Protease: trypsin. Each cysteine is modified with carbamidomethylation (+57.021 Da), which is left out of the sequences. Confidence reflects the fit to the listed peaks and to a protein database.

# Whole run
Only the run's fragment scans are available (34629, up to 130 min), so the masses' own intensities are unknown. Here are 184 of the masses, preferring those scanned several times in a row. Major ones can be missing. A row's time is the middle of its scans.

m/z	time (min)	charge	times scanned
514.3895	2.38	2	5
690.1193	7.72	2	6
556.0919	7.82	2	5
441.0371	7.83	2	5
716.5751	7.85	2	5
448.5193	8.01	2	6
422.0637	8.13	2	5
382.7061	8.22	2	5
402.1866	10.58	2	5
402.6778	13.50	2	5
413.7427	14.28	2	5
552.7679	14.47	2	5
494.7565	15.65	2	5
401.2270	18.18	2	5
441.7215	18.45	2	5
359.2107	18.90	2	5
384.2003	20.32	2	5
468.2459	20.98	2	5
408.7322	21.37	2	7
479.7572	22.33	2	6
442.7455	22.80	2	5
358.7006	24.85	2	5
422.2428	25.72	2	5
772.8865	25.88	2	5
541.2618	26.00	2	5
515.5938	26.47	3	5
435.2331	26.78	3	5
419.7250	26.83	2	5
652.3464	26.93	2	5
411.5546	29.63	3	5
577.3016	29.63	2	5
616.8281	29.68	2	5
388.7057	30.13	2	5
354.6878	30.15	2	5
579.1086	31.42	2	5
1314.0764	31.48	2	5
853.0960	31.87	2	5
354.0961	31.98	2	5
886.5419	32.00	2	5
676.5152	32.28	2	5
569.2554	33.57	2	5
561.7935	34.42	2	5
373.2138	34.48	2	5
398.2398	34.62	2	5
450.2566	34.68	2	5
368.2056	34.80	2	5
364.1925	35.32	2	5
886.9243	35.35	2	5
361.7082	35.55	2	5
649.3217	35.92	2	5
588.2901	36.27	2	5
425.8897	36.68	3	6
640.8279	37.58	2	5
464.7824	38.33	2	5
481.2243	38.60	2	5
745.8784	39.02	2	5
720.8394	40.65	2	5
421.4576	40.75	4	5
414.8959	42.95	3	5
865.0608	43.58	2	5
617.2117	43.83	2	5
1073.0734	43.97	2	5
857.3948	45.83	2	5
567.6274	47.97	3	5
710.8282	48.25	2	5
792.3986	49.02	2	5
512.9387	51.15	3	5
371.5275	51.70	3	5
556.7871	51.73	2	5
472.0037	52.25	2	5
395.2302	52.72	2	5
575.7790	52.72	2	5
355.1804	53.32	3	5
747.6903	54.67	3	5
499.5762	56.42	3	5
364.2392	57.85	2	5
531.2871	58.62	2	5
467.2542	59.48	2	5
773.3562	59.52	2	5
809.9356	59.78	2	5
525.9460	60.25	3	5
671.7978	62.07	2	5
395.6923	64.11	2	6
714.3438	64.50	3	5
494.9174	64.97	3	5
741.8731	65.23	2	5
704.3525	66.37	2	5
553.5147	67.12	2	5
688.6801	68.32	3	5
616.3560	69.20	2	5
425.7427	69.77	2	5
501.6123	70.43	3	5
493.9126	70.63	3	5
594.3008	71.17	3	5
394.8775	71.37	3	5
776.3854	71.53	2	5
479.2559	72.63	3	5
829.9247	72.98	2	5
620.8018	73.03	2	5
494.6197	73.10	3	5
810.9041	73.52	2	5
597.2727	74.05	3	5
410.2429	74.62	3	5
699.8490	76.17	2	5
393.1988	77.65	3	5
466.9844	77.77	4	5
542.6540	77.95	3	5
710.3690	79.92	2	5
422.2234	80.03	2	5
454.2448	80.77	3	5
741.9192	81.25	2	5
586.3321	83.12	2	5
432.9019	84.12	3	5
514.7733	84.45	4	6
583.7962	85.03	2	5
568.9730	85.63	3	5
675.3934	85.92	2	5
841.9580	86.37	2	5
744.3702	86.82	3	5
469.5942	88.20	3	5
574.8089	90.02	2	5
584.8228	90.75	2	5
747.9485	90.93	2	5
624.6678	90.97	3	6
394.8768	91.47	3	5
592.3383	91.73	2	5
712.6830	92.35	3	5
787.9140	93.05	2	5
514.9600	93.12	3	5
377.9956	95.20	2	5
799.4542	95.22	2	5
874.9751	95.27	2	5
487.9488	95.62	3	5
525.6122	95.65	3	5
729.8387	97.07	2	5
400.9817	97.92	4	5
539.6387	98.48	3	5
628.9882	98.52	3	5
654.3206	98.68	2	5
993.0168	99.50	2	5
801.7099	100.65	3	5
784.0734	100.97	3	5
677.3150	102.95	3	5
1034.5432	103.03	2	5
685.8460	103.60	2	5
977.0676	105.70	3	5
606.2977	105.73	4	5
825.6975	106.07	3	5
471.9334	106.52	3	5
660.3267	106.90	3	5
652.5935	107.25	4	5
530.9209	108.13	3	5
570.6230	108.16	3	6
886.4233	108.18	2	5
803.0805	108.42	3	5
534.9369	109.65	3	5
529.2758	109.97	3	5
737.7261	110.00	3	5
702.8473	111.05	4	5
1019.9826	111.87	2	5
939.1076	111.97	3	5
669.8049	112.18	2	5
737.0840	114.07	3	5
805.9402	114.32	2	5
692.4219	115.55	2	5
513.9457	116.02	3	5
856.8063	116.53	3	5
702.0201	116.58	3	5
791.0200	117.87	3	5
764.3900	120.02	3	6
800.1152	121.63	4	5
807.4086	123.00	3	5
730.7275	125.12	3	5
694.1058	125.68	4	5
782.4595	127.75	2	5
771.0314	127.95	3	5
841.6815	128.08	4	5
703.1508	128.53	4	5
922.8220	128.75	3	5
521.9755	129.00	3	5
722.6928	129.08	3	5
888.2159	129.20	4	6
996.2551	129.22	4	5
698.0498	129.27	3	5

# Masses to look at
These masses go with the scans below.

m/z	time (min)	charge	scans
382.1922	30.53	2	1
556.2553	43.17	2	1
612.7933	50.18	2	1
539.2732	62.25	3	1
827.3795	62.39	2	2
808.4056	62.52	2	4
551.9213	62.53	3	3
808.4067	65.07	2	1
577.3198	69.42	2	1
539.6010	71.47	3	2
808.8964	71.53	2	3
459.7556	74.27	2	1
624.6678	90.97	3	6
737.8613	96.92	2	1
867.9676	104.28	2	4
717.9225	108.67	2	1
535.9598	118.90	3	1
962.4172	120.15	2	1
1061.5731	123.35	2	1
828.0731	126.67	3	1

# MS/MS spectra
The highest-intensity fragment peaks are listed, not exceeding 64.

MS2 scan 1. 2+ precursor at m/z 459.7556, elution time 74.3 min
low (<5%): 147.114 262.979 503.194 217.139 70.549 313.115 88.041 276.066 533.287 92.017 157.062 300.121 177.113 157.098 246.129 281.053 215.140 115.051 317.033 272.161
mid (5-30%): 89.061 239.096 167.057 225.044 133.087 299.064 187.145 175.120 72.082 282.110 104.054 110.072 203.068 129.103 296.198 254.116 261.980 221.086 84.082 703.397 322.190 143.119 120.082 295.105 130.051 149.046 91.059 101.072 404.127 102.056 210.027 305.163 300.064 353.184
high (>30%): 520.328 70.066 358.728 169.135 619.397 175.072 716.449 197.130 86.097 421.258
Match: DSPVVVFR
Certainty: high
Peak identities: 175.12 = y1 | 322.19 = y2 | 421.26 = y3 | 520.33 = y4 | 619.40 = y5 | 716.45 = y6 | 358.73 = y6^2+ | 203.07 = b2 | 300.12 = b3 | 305.16 = y2-17 | 282.11 = b3-18 | 88.04 = a1 | 175.07 = a2 | 169.14 = PV-28 internal | 197.13 = PV internal | 296.20 = PVV internal | 70.07 = P immonium | 72.08 = V immonium | 120.08 = F immonium

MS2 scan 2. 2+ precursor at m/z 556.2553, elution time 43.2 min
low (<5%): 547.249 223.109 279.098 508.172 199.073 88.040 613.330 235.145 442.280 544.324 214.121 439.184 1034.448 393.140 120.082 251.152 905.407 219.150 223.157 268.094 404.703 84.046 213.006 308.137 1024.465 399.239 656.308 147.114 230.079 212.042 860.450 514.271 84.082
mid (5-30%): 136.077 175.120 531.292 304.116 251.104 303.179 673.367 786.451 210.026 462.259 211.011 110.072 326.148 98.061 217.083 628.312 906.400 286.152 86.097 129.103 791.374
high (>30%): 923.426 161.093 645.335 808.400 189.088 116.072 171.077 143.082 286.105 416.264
Match: STDYNDLQR
Certainty: high
Peak identities: 175.12 = y1 | 303.18 = y2 | 416.26 = y3 | 531.29 = y4 | 645.34 = y5 | 808.40 = y6 | 404.70 = y6^2+ | 923.43 = y7 | 189.09 = b2 | 304.12 = b3 | 286.15 = y2-17 | 399.24 = y3-17 | 628.31 = y5-17 | 791.37 = y6-17 | 906.40 = y7-17 | 171.08 = b2-18 | 286.11 = b3-18 | 161.09 = a2 | 547.25 = parent-18^2+ | 199.07 = TD-18 internal | 217.08 = TD internal | 230.08 = ND internal | 251.10 = DY-28 internal | 279.10 = DY internal | 393.14 = DYN internal | 508.17 = DYND internal | 84.05 = Q-17 immonium | 86.10 = L/I immonium | 88.04 = D immonium | 136.08 = Y immonium

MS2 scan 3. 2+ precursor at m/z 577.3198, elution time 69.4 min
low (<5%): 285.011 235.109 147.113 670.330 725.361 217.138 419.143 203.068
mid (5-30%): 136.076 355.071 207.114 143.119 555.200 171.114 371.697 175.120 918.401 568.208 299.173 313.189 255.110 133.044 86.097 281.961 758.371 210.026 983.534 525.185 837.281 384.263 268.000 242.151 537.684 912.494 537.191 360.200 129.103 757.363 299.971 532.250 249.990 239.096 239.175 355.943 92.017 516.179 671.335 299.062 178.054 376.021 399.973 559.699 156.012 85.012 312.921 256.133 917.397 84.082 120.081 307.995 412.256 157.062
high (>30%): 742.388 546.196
Match: AVAGLPLGDANR
Certainty: high
Peak identities: 175.12 = y1 | 360.20 = y3 | 532.25 = y5 | 742.39 = y7 | 371.70 = y7^2+ | 912.49 = y9 | 983.53 = y10 | 171.11 = b2 | 242.15 = b3 | 299.17 = b4 | 412.26 = b5 | 725.36 = y7-17 | 143.12 = a2 | 384.26 = a5 | 86.10 = L/I immonium

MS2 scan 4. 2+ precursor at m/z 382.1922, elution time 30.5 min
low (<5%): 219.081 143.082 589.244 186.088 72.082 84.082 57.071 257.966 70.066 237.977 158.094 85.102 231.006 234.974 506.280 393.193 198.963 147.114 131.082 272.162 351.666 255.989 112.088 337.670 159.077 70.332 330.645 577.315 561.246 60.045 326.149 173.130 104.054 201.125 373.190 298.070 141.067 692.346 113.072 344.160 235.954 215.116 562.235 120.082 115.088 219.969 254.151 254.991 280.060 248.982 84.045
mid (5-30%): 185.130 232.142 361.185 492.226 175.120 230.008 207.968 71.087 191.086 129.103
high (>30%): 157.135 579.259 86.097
Match: ALSMEGR
Certainty: high
Peak identities: 175.12 = y1 | 232.14 = y2 | 361.19 = y3 | 492.23 = y4 | 579.26 = y5 | 692.35 = y6 | 185.13 = b2 | 272.16 = b3 | 158.09 = y1-17 | 215.12 = y2-17 | 344.16 = y3-17 | 561.25 = y5-18 | 562.24 = y5-17 | 337.67 = y6-18^2+ | 254.15 = b3-18 | 157.14 = a2 | 373.19 = parent-18^2+ | 173.13 = LS-28 internal | 191.09 = SM-28 internal | 201.13 = LS internal | 219.08 = SM internal | 60.05 = S immonium | 84.05 = E-18 immonium | 86.10 = L/I immonium | 104.05 = M immonium | 112.09 = R-17 immonium

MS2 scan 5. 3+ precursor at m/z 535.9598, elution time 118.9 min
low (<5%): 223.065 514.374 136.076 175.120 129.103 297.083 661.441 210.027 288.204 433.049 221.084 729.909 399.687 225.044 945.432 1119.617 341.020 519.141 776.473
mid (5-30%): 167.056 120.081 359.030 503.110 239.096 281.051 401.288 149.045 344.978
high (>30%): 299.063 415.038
Match: FPNKDLDDFIILR
Certainty: fairly high
Peak identities: 175.12 = y1 | 288.20 = y2 | 401.29 = y3 | 514.37 = y4 | 661.44 = y5 | 776.47 = y6 | 1119.62 = y9 | 729.91 = y12^2+ | 945.43 = b8 | 120.08 = F immonium

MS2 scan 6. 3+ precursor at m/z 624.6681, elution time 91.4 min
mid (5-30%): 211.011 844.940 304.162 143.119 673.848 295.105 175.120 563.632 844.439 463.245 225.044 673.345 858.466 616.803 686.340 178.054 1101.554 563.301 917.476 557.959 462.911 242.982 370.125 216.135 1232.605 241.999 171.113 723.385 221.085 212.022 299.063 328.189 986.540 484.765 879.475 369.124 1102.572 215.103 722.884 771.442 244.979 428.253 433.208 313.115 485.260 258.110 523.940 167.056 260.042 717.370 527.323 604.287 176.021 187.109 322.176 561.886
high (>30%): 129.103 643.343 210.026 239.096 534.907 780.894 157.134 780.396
Match: ALKDVIMDQSKPIEER
Certainty: high
Peak identities: 175.12 = y1 | 304.16 = y2 | 433.21 = y3 | 643.34 = y5 | 322.18 = y5^2+ | 858.47 = y7 | 986.54 = y8 | 1232.61 = y10 | 616.80 = y10^2+ | 673.35 = y11^2+ | 722.88 = y12^2+ | 780.40 = y13^2+ | 844.44 = y14^2+ | 563.30 = y14^3+ | 428.25 = b4 | 527.32 = b5 | 771.44 = b7 | 1101.55 = b10 | 484.77 = y8-18^2+ | 485.26 = y8-17^2+ | 157.13 = a2 | 328.19 = DVI internal | 563.63 = y14^3+ isotope | 673.85 = y11^2+ isotope | 723.39 = y12^2+ isotope | 780.89 = y13^2+ isotope | 844.94 = y14^2+ isotope

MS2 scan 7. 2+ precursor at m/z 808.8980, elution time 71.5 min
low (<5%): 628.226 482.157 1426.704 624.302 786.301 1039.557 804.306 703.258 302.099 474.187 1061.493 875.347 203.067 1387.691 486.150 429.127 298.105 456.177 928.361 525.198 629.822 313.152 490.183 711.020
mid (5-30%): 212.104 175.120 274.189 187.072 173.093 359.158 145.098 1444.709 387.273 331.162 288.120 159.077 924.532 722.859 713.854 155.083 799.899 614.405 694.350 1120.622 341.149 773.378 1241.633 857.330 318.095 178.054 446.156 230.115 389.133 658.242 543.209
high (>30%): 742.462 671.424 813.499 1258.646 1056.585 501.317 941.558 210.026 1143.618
Match: ATGEN[Deamidated]SDQAAGINIVR
Certainty: high
Peak identities: 175.12 = y1 | 274.19 = y2 | 387.27 = y3 | 501.32 = y4 | 614.41 = y5 | 671.42 = y6 | 742.46 = y7 | 813.50 = y8 | 941.56 = y9 | 1056.59 = y10 | 1143.62 = y11 | 1258.65 = y12 | 629.82 = y12^2+ | 1387.69 = y13 | 694.35 = y13^2+ | 1444.71 = y14 | 722.86 = y14^2+ | 773.38 = y15^2+ | 173.09 = b2 | 230.12 = b3 | 359.16 = b4 | 474.19 = b5 | 804.31 = b8 | 875.35 = b9 | 924.53 = y9-17 | 1039.56 = y10-17 | 1426.70 = y14-18 | 713.85 = y14-18^2+ | 155.08 = b2-18 | 212.10 = b3-18 | 341.15 = b4-18 | 456.18 = b5-18 | 543.21 = b6-18 | 786.30 = b8-18 | 857.33 = b9-18 | 928.36 = b10-18 | 145.10 = a2 | 331.16 = a4 | 799.90 = parent-18^2+ | 159.08 = TG internal | 187.07 = GE internal | 203.07 = N[Deamidated]S internal | 288.12 = TGE internal | 302.10 = GEN[Deamidated] internal | 318.10 = N[Deamidated]SD internal | 389.13 = GEN[Deamidated]S internal | 446.16 = N[Deamidated]SDQ internal

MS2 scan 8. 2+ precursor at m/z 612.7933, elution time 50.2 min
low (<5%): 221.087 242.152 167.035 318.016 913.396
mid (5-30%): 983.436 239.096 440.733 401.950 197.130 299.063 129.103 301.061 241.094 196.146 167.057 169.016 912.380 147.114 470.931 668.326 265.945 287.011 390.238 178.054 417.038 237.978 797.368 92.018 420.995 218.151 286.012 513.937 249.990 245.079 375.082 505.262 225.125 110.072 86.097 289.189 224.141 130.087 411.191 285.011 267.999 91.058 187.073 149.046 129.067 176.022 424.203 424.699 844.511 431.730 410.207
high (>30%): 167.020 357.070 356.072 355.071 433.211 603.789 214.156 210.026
Match: QIADEYDTAAK
Certainty: high
Peak identities: 147.11 = y1 | 218.15 = y2 | 289.19 = y3 | 390.24 = y4 | 505.26 = y5 | 668.33 = y6 | 797.37 = y7 | 983.44 = y9 | 242.15 = b2 | 129.10 = y1-18 | 130.09 = y1-17 | 224.14 = b2-18 | 225.13 = b2-17 | 410.21 = b4-18 | 411.19 = b4-17 | 214.16 = a2 | 603.79 = parent-18^2+ | 86.10 = L/I immonium

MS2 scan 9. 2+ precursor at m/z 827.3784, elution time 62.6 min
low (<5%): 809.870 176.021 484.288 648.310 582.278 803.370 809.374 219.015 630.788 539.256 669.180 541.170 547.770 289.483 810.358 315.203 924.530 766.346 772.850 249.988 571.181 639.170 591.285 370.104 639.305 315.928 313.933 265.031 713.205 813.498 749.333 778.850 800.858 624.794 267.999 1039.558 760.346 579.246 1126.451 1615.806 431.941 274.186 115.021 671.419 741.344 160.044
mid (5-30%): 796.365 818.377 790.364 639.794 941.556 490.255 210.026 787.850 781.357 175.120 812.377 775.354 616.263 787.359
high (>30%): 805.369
Match: unassigned

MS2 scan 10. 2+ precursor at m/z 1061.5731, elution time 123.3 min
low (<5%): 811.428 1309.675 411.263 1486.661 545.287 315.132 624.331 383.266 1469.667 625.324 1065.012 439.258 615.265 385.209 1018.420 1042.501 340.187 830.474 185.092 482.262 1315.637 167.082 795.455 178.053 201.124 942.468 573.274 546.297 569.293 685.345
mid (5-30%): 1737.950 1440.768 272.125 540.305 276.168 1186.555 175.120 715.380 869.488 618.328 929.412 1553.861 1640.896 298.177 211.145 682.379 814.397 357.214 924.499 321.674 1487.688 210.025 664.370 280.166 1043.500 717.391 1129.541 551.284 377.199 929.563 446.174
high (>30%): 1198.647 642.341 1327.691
Match: VGDLPSLLEPGDVLVLNDTR
Certainty: high
Peak identities: 175.12 = y1 | 276.17 = y2 | 618.33 = y5 | 717.39 = y6 | 830.47 = y7 | 1198.65 = y11 | 1327.69 = y12 | 1440.77 = y13 | 1553.86 = y14 | 1640.90 = y15 | 1737.95 = y16 | 272.13 = b3 | 385.21 = b4 | 482.26 = b5 | 569.29 = b6 | 682.38 = b7 | 795.46 = b8 | 924.50 = b9 | 1309.68 = y12-18 | 551.28 = b6-18 | 664.37 = b7-18 | 357.21 = a4 | 167.08 = PS-18 internal | 185.09 = PS internal | 201.12 = SL internal | 211.15 = LP internal | 280.17 = LPS-18 internal | 298.18 = LPS internal | 340.19 = LEP internal | 411.26 = LPSL internal | 540.31 = PSLLE internal

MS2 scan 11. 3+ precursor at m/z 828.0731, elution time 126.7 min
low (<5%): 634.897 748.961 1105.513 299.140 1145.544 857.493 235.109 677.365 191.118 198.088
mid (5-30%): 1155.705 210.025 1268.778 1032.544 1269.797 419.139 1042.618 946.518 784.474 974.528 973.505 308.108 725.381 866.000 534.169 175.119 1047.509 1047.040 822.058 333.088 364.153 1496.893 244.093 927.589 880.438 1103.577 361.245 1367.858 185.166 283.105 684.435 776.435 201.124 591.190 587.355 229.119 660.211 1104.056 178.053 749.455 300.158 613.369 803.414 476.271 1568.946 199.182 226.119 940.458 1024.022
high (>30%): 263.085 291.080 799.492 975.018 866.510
Match: unidentified

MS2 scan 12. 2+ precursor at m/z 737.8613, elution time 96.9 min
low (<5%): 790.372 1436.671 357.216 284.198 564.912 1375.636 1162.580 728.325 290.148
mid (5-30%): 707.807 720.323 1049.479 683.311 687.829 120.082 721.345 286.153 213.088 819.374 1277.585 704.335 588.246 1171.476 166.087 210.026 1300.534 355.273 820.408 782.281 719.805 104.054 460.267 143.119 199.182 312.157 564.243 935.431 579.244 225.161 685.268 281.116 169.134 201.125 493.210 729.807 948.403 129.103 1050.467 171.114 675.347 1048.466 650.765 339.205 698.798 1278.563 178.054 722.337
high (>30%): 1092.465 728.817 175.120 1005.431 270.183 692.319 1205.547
Match: VGIISGEDEDVWR
Certainty: high
Peak identities: 175.12 = y1 | 460.27 = y3 | 704.34 = y5 | 819.37 = y6 | 948.40 = y7 | 1005.43 = y8 | 1092.47 = y9 | 1205.55 = y10 | 1375.64 = y12 | 270.18 = b3 | 129.10 = a2 | 284.20 = GII internal

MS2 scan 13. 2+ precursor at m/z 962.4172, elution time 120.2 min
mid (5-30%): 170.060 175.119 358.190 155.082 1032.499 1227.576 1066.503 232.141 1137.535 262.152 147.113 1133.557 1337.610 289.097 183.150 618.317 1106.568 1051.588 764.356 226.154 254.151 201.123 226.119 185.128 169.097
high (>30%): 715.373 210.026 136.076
Match: not identified

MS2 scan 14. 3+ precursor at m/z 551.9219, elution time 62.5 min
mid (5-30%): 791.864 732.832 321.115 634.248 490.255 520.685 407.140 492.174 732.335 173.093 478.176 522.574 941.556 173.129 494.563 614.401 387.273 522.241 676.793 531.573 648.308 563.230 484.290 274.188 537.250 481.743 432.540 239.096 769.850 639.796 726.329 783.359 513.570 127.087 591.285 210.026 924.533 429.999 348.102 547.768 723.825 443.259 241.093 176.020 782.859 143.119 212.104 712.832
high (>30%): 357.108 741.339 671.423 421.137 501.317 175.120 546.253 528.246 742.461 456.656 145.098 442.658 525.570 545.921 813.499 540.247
Relative to scan 7, this peptide measures about 36.96 Da heavier. Recurring here: scan 7's y2, y3, y4, y5, y6, y7, y8 and y9. Moved by the same mass, divided by the ion's charge: that scan's y12^2+ to 648.31, y13^2+ to 712.83, y14^2+ to 741.34, y15^2+ to 791.86.
Match: ATGENSDQAAGINIVR with a calcium ion in place of two protons (+37.947 Da) (unlocalised)
Certainty: fairly high
Peak identities: 175.12 = y1 | 274.19 = y2 | 387.27 = y3 | 501.32 = y4 | 614.40 = y5 | 671.42 = y6 | 742.46 = y7 | 813.50 = y8 | 941.56 = y9 | 547.77 = y10^2+ | 591.29 = y11^2+ | 648.31 = y12^2+ | 712.83 = y13^2+ | 741.34 = y14^2+ | 494.56 = y14^3+ | 791.86 = y15^2+ | 528.25 = y15^3+ | 173.09 = b2 | 484.29 = y4-17 | 924.53 = y9-17 | 639.80 = y12-17^2+ | 732.34 = y14-18^2+ | 732.83 = y14-17^2+ | 782.86 = y15-18^2+ | 212.10 = b3-18 | 145.10 = a2 | 545.92 = parent-18^3+ | 546.25 = parent-17^3+ | 783.36 = y15-18^2+ isotope

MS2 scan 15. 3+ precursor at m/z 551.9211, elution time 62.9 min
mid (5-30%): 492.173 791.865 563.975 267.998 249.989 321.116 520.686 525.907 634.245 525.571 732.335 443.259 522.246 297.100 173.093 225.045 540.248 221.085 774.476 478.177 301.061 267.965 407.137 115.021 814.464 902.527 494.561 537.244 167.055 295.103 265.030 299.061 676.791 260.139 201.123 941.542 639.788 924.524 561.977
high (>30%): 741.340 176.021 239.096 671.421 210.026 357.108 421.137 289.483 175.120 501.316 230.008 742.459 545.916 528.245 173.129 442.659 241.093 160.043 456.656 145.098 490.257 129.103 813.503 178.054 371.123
Same precursor as scan 14 and at about the same time. The peaks in common include scan 14's y4, y6, y7, y8, y14^2+, y14^3+, y15^2+ and y15^3+.
Match: ATGENSDQAAGINIVR with a calcium ion in place of two protons (+37.947 Da); the site is not settled
Certainty: fairly high
Peak identities: 175.12 = y1 | 501.32 = y4 | 671.42 = y6 | 742.46 = y7 | 813.50 = y8 | 741.34 = y14^2+ | 494.56 = y14^3+ | 791.87 = y15^2+ | 528.25 = y15^3+ | 173.09 = b2 | 924.52 = y9-17 | 639.79 = y12-17^2+ | 732.34 = y14-18^2+ | 145.10 = a2 | 545.92 = parent-18^3+

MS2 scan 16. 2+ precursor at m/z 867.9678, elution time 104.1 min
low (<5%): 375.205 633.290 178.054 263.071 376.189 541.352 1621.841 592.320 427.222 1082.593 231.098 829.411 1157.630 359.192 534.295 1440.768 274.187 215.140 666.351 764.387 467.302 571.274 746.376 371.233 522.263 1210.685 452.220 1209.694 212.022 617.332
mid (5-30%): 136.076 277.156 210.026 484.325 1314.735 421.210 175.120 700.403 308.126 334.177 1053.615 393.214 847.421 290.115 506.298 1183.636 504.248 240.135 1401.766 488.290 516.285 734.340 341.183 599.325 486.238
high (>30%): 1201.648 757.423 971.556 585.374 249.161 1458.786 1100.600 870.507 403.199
Match: IYGSITETIGDTPLVR
Certainty: high
Peak identities: 175.12 = y1 | 274.19 = y2 | 484.33 = y4 | 585.37 = y5 | 700.40 = y6 | 757.42 = y7 | 870.51 = y8 | 971.56 = y9 | 1100.60 = y10 | 1201.65 = y11 | 1314.74 = y12 | 1401.77 = y13 | 1458.79 = y14 | 1621.84 = y15 | 277.16 = b2 | 334.18 = b3 | 421.21 = b4 | 534.30 = b5 | 764.39 = b7 | 467.30 = y4-17 | 1082.59 = y10-18 | 1183.64 = y11-18 | 592.32 = y11-18^2+ | 1440.77 = y14-18 | 403.20 = b4-18 | 516.29 = b5-18 | 617.33 = b6-18 | 746.38 = b7-18 | 847.42 = b8-18 | 249.16 = a2 | 393.21 = a4 | 506.30 = a5 | 215.14 = IT internal | 231.10 = TE internal | 290.12 = YGS-18 internal | 308.13 = YGS internal | 359.19 = GSIT internal | 427.22 = DTPL internal | 136.08 = Y immonium

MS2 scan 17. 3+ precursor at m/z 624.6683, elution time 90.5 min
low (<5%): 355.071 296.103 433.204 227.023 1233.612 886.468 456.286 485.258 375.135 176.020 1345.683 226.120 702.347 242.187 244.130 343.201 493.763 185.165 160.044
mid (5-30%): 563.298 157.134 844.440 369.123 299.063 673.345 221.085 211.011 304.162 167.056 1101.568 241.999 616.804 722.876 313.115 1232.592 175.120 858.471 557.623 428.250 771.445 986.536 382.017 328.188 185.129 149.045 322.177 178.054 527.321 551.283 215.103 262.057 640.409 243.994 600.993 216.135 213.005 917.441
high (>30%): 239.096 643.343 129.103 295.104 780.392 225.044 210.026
Same precursor as scan 6. Recurring here: that scan's y8, y10, y10^2+, y11^2+, y12^2+, y13^2+, y14^2+ and y14^3+.
Match: ALKDVIMDQSKPIEER
Certainty: high
Peak identities: 175.12 = y1 | 304.16 = y2 | 433.20 = y3 | 643.34 = y5 | 322.18 = y5^2+ | 858.47 = y7 | 986.54 = y8 | 493.76 = y8^2+ | 1232.59 = y10 | 616.80 = y10^2+ | 1345.68 = y11 | 673.35 = y11^2+ | 722.88 = y12^2+ | 780.39 = y13^2+ | 844.44 = y14^2+ | 563.30 = y14^3+ | 600.99 = y15^3+ | 185.13 = b2 | 428.25 = b4 | 527.32 = b5 | 640.41 = b6 | 771.45 = b7 | 886.47 = b8 | 1101.57 = b10 | 551.28 = b10^2+ | 485.26 = y8-17^2+ | 157.13 = a2 | 328.19 = DVI internal | 343.20 = KDV internal | 375.14 = MDQ internal | 456.29 = LKDV internal

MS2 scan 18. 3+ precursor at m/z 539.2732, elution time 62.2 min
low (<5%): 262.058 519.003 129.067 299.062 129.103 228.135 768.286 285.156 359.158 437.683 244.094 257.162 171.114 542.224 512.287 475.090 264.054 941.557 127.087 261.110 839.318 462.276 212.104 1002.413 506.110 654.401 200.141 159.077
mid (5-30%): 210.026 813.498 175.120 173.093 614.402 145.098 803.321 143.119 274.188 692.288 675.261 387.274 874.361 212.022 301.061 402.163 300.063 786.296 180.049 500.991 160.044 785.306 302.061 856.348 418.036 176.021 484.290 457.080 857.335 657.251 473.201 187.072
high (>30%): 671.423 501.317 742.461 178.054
Compared with scan 7, this peptide measures about 0.98 Da lighter. The peaks in common include scan 7's y2, y3, y4, y5, y6, y7, y8 and y9. Shifted by that mass: that scan's b5 to 473.20, b8 to 803.32, b9 to 874.36.
Match: ATGENSDQAAGINIVR
Certainty: high
Peak identities: 175.12 = y1 | 274.19 = y2 | 387.27 = y3 | 501.32 = y4 | 614.40 = y5 | 671.42 = y6 | 742.46 = y7 | 813.50 = y8 | 941.56 = y9 | 173.09 = b2 | 359.16 = b4 | 473.20 = b5 | 675.26 = b7 | 803.32 = b8 | 874.36 = b9 | 1002.41 = b11 | 257.16 = y2-17 | 484.29 = y4-17 | 654.40 = y6-17 | 212.10 = b3-18 | 542.22 = b6-18 | 657.25 = b7-18 | 785.31 = b8-18 | 786.30 = b8-17 | 856.35 = b9-18 | 857.34 = b9-17 | 145.10 = a2 | 129.07 = AG internal | 143.12 = GI-28 internal | 159.08 = TG internal | 171.11 = GI internal | 187.07 = GE internal | 200.14 = IN-28 internal | 228.14 = IN internal | 244.09 = EN internal | 285.16 = GIN internal | 402.16 = TGEN internal

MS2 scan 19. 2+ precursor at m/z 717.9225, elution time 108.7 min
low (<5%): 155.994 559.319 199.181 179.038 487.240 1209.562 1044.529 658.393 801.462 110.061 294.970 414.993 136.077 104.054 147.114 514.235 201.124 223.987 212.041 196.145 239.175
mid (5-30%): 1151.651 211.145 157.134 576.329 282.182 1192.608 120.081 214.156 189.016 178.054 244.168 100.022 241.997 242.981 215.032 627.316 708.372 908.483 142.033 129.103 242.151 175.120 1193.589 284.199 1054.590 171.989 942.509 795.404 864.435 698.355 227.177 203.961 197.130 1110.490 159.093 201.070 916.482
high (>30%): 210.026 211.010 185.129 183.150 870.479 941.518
Match: AIVPIAPDGIMLPK
Certainty: high
Peak identities: 147.11 = y1 | 244.17 = y2 | 658.39 = y6 | 870.48 = y8 | 941.52 = y9 | 1054.59 = y10 | 1151.65 = y11 | 576.33 = y11^2+ | 185.13 = b2 | 284.20 = b3 | 129.10 = y1-18 | 157.13 = a2 | 282.18 = PIA internal | 514.24 = PDGIM internal | 627.32 = PDGIML internal | 104.05 = M immonium

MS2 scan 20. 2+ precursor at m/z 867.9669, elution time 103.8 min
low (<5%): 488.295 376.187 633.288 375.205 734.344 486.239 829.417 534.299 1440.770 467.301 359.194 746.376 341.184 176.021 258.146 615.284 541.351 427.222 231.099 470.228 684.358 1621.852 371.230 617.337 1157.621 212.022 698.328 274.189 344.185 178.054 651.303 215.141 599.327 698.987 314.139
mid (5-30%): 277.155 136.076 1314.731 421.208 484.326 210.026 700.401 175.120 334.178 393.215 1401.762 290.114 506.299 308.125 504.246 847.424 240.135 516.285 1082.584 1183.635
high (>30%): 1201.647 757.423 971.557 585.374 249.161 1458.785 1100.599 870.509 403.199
The same precursor as scan 16 and at about the same time. Recurring here: that scan's y8, y9, y10, y11, y12, y13, y14 and y15.
Match: IYGSITETIGDTPLVR
Certainty: high
Peak identities: 175.12 = y1 | 274.19 = y2 | 484.33 = y4 | 585.37 = y5 | 700.40 = y6 | 757.42 = y7 | 870.51 = y8 | 971.56 = y9 | 1100.60 = y10 | 1201.65 = y11 | 1314.73 = y12 | 1401.76 = y13 | 1458.79 = y14 | 1621.85 = y15 | 277.16 = b2 | 334.18 = b3 | 421.21 = b4 | 534.30 = b5 | 467.30 = y4-17 | 1082.58 = y10-18 | 1183.64 = y11-18 | 1440.77 = y14-18 | 403.20 = b4-18 | 516.29 = b5-18 | 617.34 = b6-18 | 746.38 = b7-18 | 847.42 = b8-18 | 249.16 = a2 | 393.22 = a4 | 506.30 = a5 | 215.14 = IT internal | 231.10 = TE internal | 240.14 = GSI-18 internal | 258.15 = GSI internal | 290.11 = YGS-18 internal | 308.13 = YGS internal | 344.19 = ITE internal | 359.19 = GSIT internal | 427.22 = DTPL internal | 136.08 = Y immonium

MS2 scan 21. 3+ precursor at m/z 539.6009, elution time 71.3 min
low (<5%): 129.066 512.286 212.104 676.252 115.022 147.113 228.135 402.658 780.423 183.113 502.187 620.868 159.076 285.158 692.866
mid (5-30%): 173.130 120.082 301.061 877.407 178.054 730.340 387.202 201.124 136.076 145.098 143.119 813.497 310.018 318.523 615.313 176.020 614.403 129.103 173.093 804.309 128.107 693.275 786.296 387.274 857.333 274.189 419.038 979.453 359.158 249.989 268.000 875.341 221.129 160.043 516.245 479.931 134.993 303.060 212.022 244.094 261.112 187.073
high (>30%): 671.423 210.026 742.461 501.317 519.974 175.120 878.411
Same neutral mass as scan 7, at another charge and at about the same time. Shared peaks include that scan's y1, y2, y3, y4, y5, y6, y7 and y8.
Match: ATGEN[Deamidated]SDQAAGINIVR
Certainty: fairly high
Peak identities: 175.12 = y1 | 274.19 = y2 | 387.27 = y3 | 501.32 = y4 | 614.40 = y5 | 671.42 = y6 | 742.46 = y7 | 813.50 = y8 | 173.09 = b2 | 359.16 = b4 | 676.25 = b7 | 804.31 = b8 | 875.34 = b9 | 212.10 = b3-18 | 786.30 = b8-18 | 857.33 = b9-18 | 145.10 = a2 | 285.16 = GIN internal

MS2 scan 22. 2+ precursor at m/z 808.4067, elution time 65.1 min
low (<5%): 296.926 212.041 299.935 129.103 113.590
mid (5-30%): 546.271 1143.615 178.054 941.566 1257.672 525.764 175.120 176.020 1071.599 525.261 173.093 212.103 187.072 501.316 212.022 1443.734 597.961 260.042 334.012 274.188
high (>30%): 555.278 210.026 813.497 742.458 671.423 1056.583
The same neutral mass as scan 18, in a different charge state, but 3 min later. The peaks in common include that scan's b2, y1, y2, y4, y6, y7, y8 and y9.
Match: ATGENSDQAAGINIVR
Certainty: high
Peak identities: 175.12 = y1 | 274.19 = y2 | 501.32 = y4 | 671.42 = y6 | 742.46 = y7 | 813.50 = y8 | 941.57 = y9 | 1056.58 = y10 | 1143.62 = y11 | 1257.67 = y12 | 1443.73 = y14 | 173.09 = b2 | 212.10 = b3-18 | 187.07 = GE internal

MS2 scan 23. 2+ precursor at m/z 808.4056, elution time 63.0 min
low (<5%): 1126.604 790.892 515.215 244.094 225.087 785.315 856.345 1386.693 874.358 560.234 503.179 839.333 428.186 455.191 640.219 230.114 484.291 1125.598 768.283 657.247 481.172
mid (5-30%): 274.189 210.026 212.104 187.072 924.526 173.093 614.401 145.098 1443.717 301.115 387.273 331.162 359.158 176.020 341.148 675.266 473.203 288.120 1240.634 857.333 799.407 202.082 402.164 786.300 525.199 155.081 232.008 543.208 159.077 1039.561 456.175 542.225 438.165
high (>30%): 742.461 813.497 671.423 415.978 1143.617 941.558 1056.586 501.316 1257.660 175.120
The same neutral mass as scan 18, at another charge. Recurring here: that scan's y2, y3, y4, y5, y6, y7, y8 and y9.
Match: ATGENSDQAAGINIVR
Certainty: high
Peak identities: 175.12 = y1 | 274.19 = y2 | 387.27 = y3 | 501.32 = y4 | 614.40 = y5 | 671.42 = y6 | 742.46 = y7 | 813.50 = y8 | 941.56 = y9 | 1056.59 = y10 | 1143.62 = y11 | 1257.66 = y12 | 1386.69 = y13 | 1443.72 = y14 | 173.09 = b2 | 230.11 = b3 | 359.16 = b4 | 473.20 = b5 | 560.23 = b6 | 675.27 = b7 | 874.36 = b9 | 484.29 = y4-17 | 924.53 = y9-17 | 1039.56 = y10-17 | 1125.60 = y11-18 | 1240.63 = y12-17 | 155.08 = b2-18 | 212.10 = b3-18 | 341.15 = b4-18 | 455.19 = b5-18 | 456.18 = b5-17 | 542.23 = b6-18 | 543.21 = b6-17 | 657.25 = b7-18 | 785.32 = b8-18 | 786.30 = b8-17 | 856.35 = b9-18 | 857.33 = b9-17 | 145.10 = a2 | 331.16 = a4 | 799.41 = parent-18^2+ | 159.08 = TG internal | 187.07 = GE internal | 202.08 = NS internal | 244.09 = EN internal | 288.12 = TGE internal | 301.12 = GEN internal | 402.16 = TGEN internal

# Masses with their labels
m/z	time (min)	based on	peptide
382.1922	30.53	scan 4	ALSMEGR
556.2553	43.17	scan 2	STDYNDLQR
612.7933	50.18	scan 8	QIADEYDTAAK
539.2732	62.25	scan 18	ATGENSDQAAGINIVR
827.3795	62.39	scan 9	not assigned
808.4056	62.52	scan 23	ATGENSDQAAGINIVR
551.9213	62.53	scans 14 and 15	ATGENSDQAAGINIVR with a calcium ion in place of two protons (+37.947 Da); the site is not settled
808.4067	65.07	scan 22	ATGENSDQAAGINIVR
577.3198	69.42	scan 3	AVAGLPLGDANR
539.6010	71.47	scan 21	ATGEN[Deamidated]SDQAAGINIVR
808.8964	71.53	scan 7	ATGEN[Deamidated]SDQAAGINIVR
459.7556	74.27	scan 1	DSPVVVFR
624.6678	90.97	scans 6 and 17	ALKDVIMDQSKPIEER
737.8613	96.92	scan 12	VGIISGEDEDVWR
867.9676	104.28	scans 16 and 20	IYGSITETIGDTPLVR
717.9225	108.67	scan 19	AIVPIAPDGIMLPK
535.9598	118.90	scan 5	FPNKDLDDFIILR
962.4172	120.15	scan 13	not assigned
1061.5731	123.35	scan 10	VGDLPSLLEPGDVLVLNDTR
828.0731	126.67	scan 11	not assigned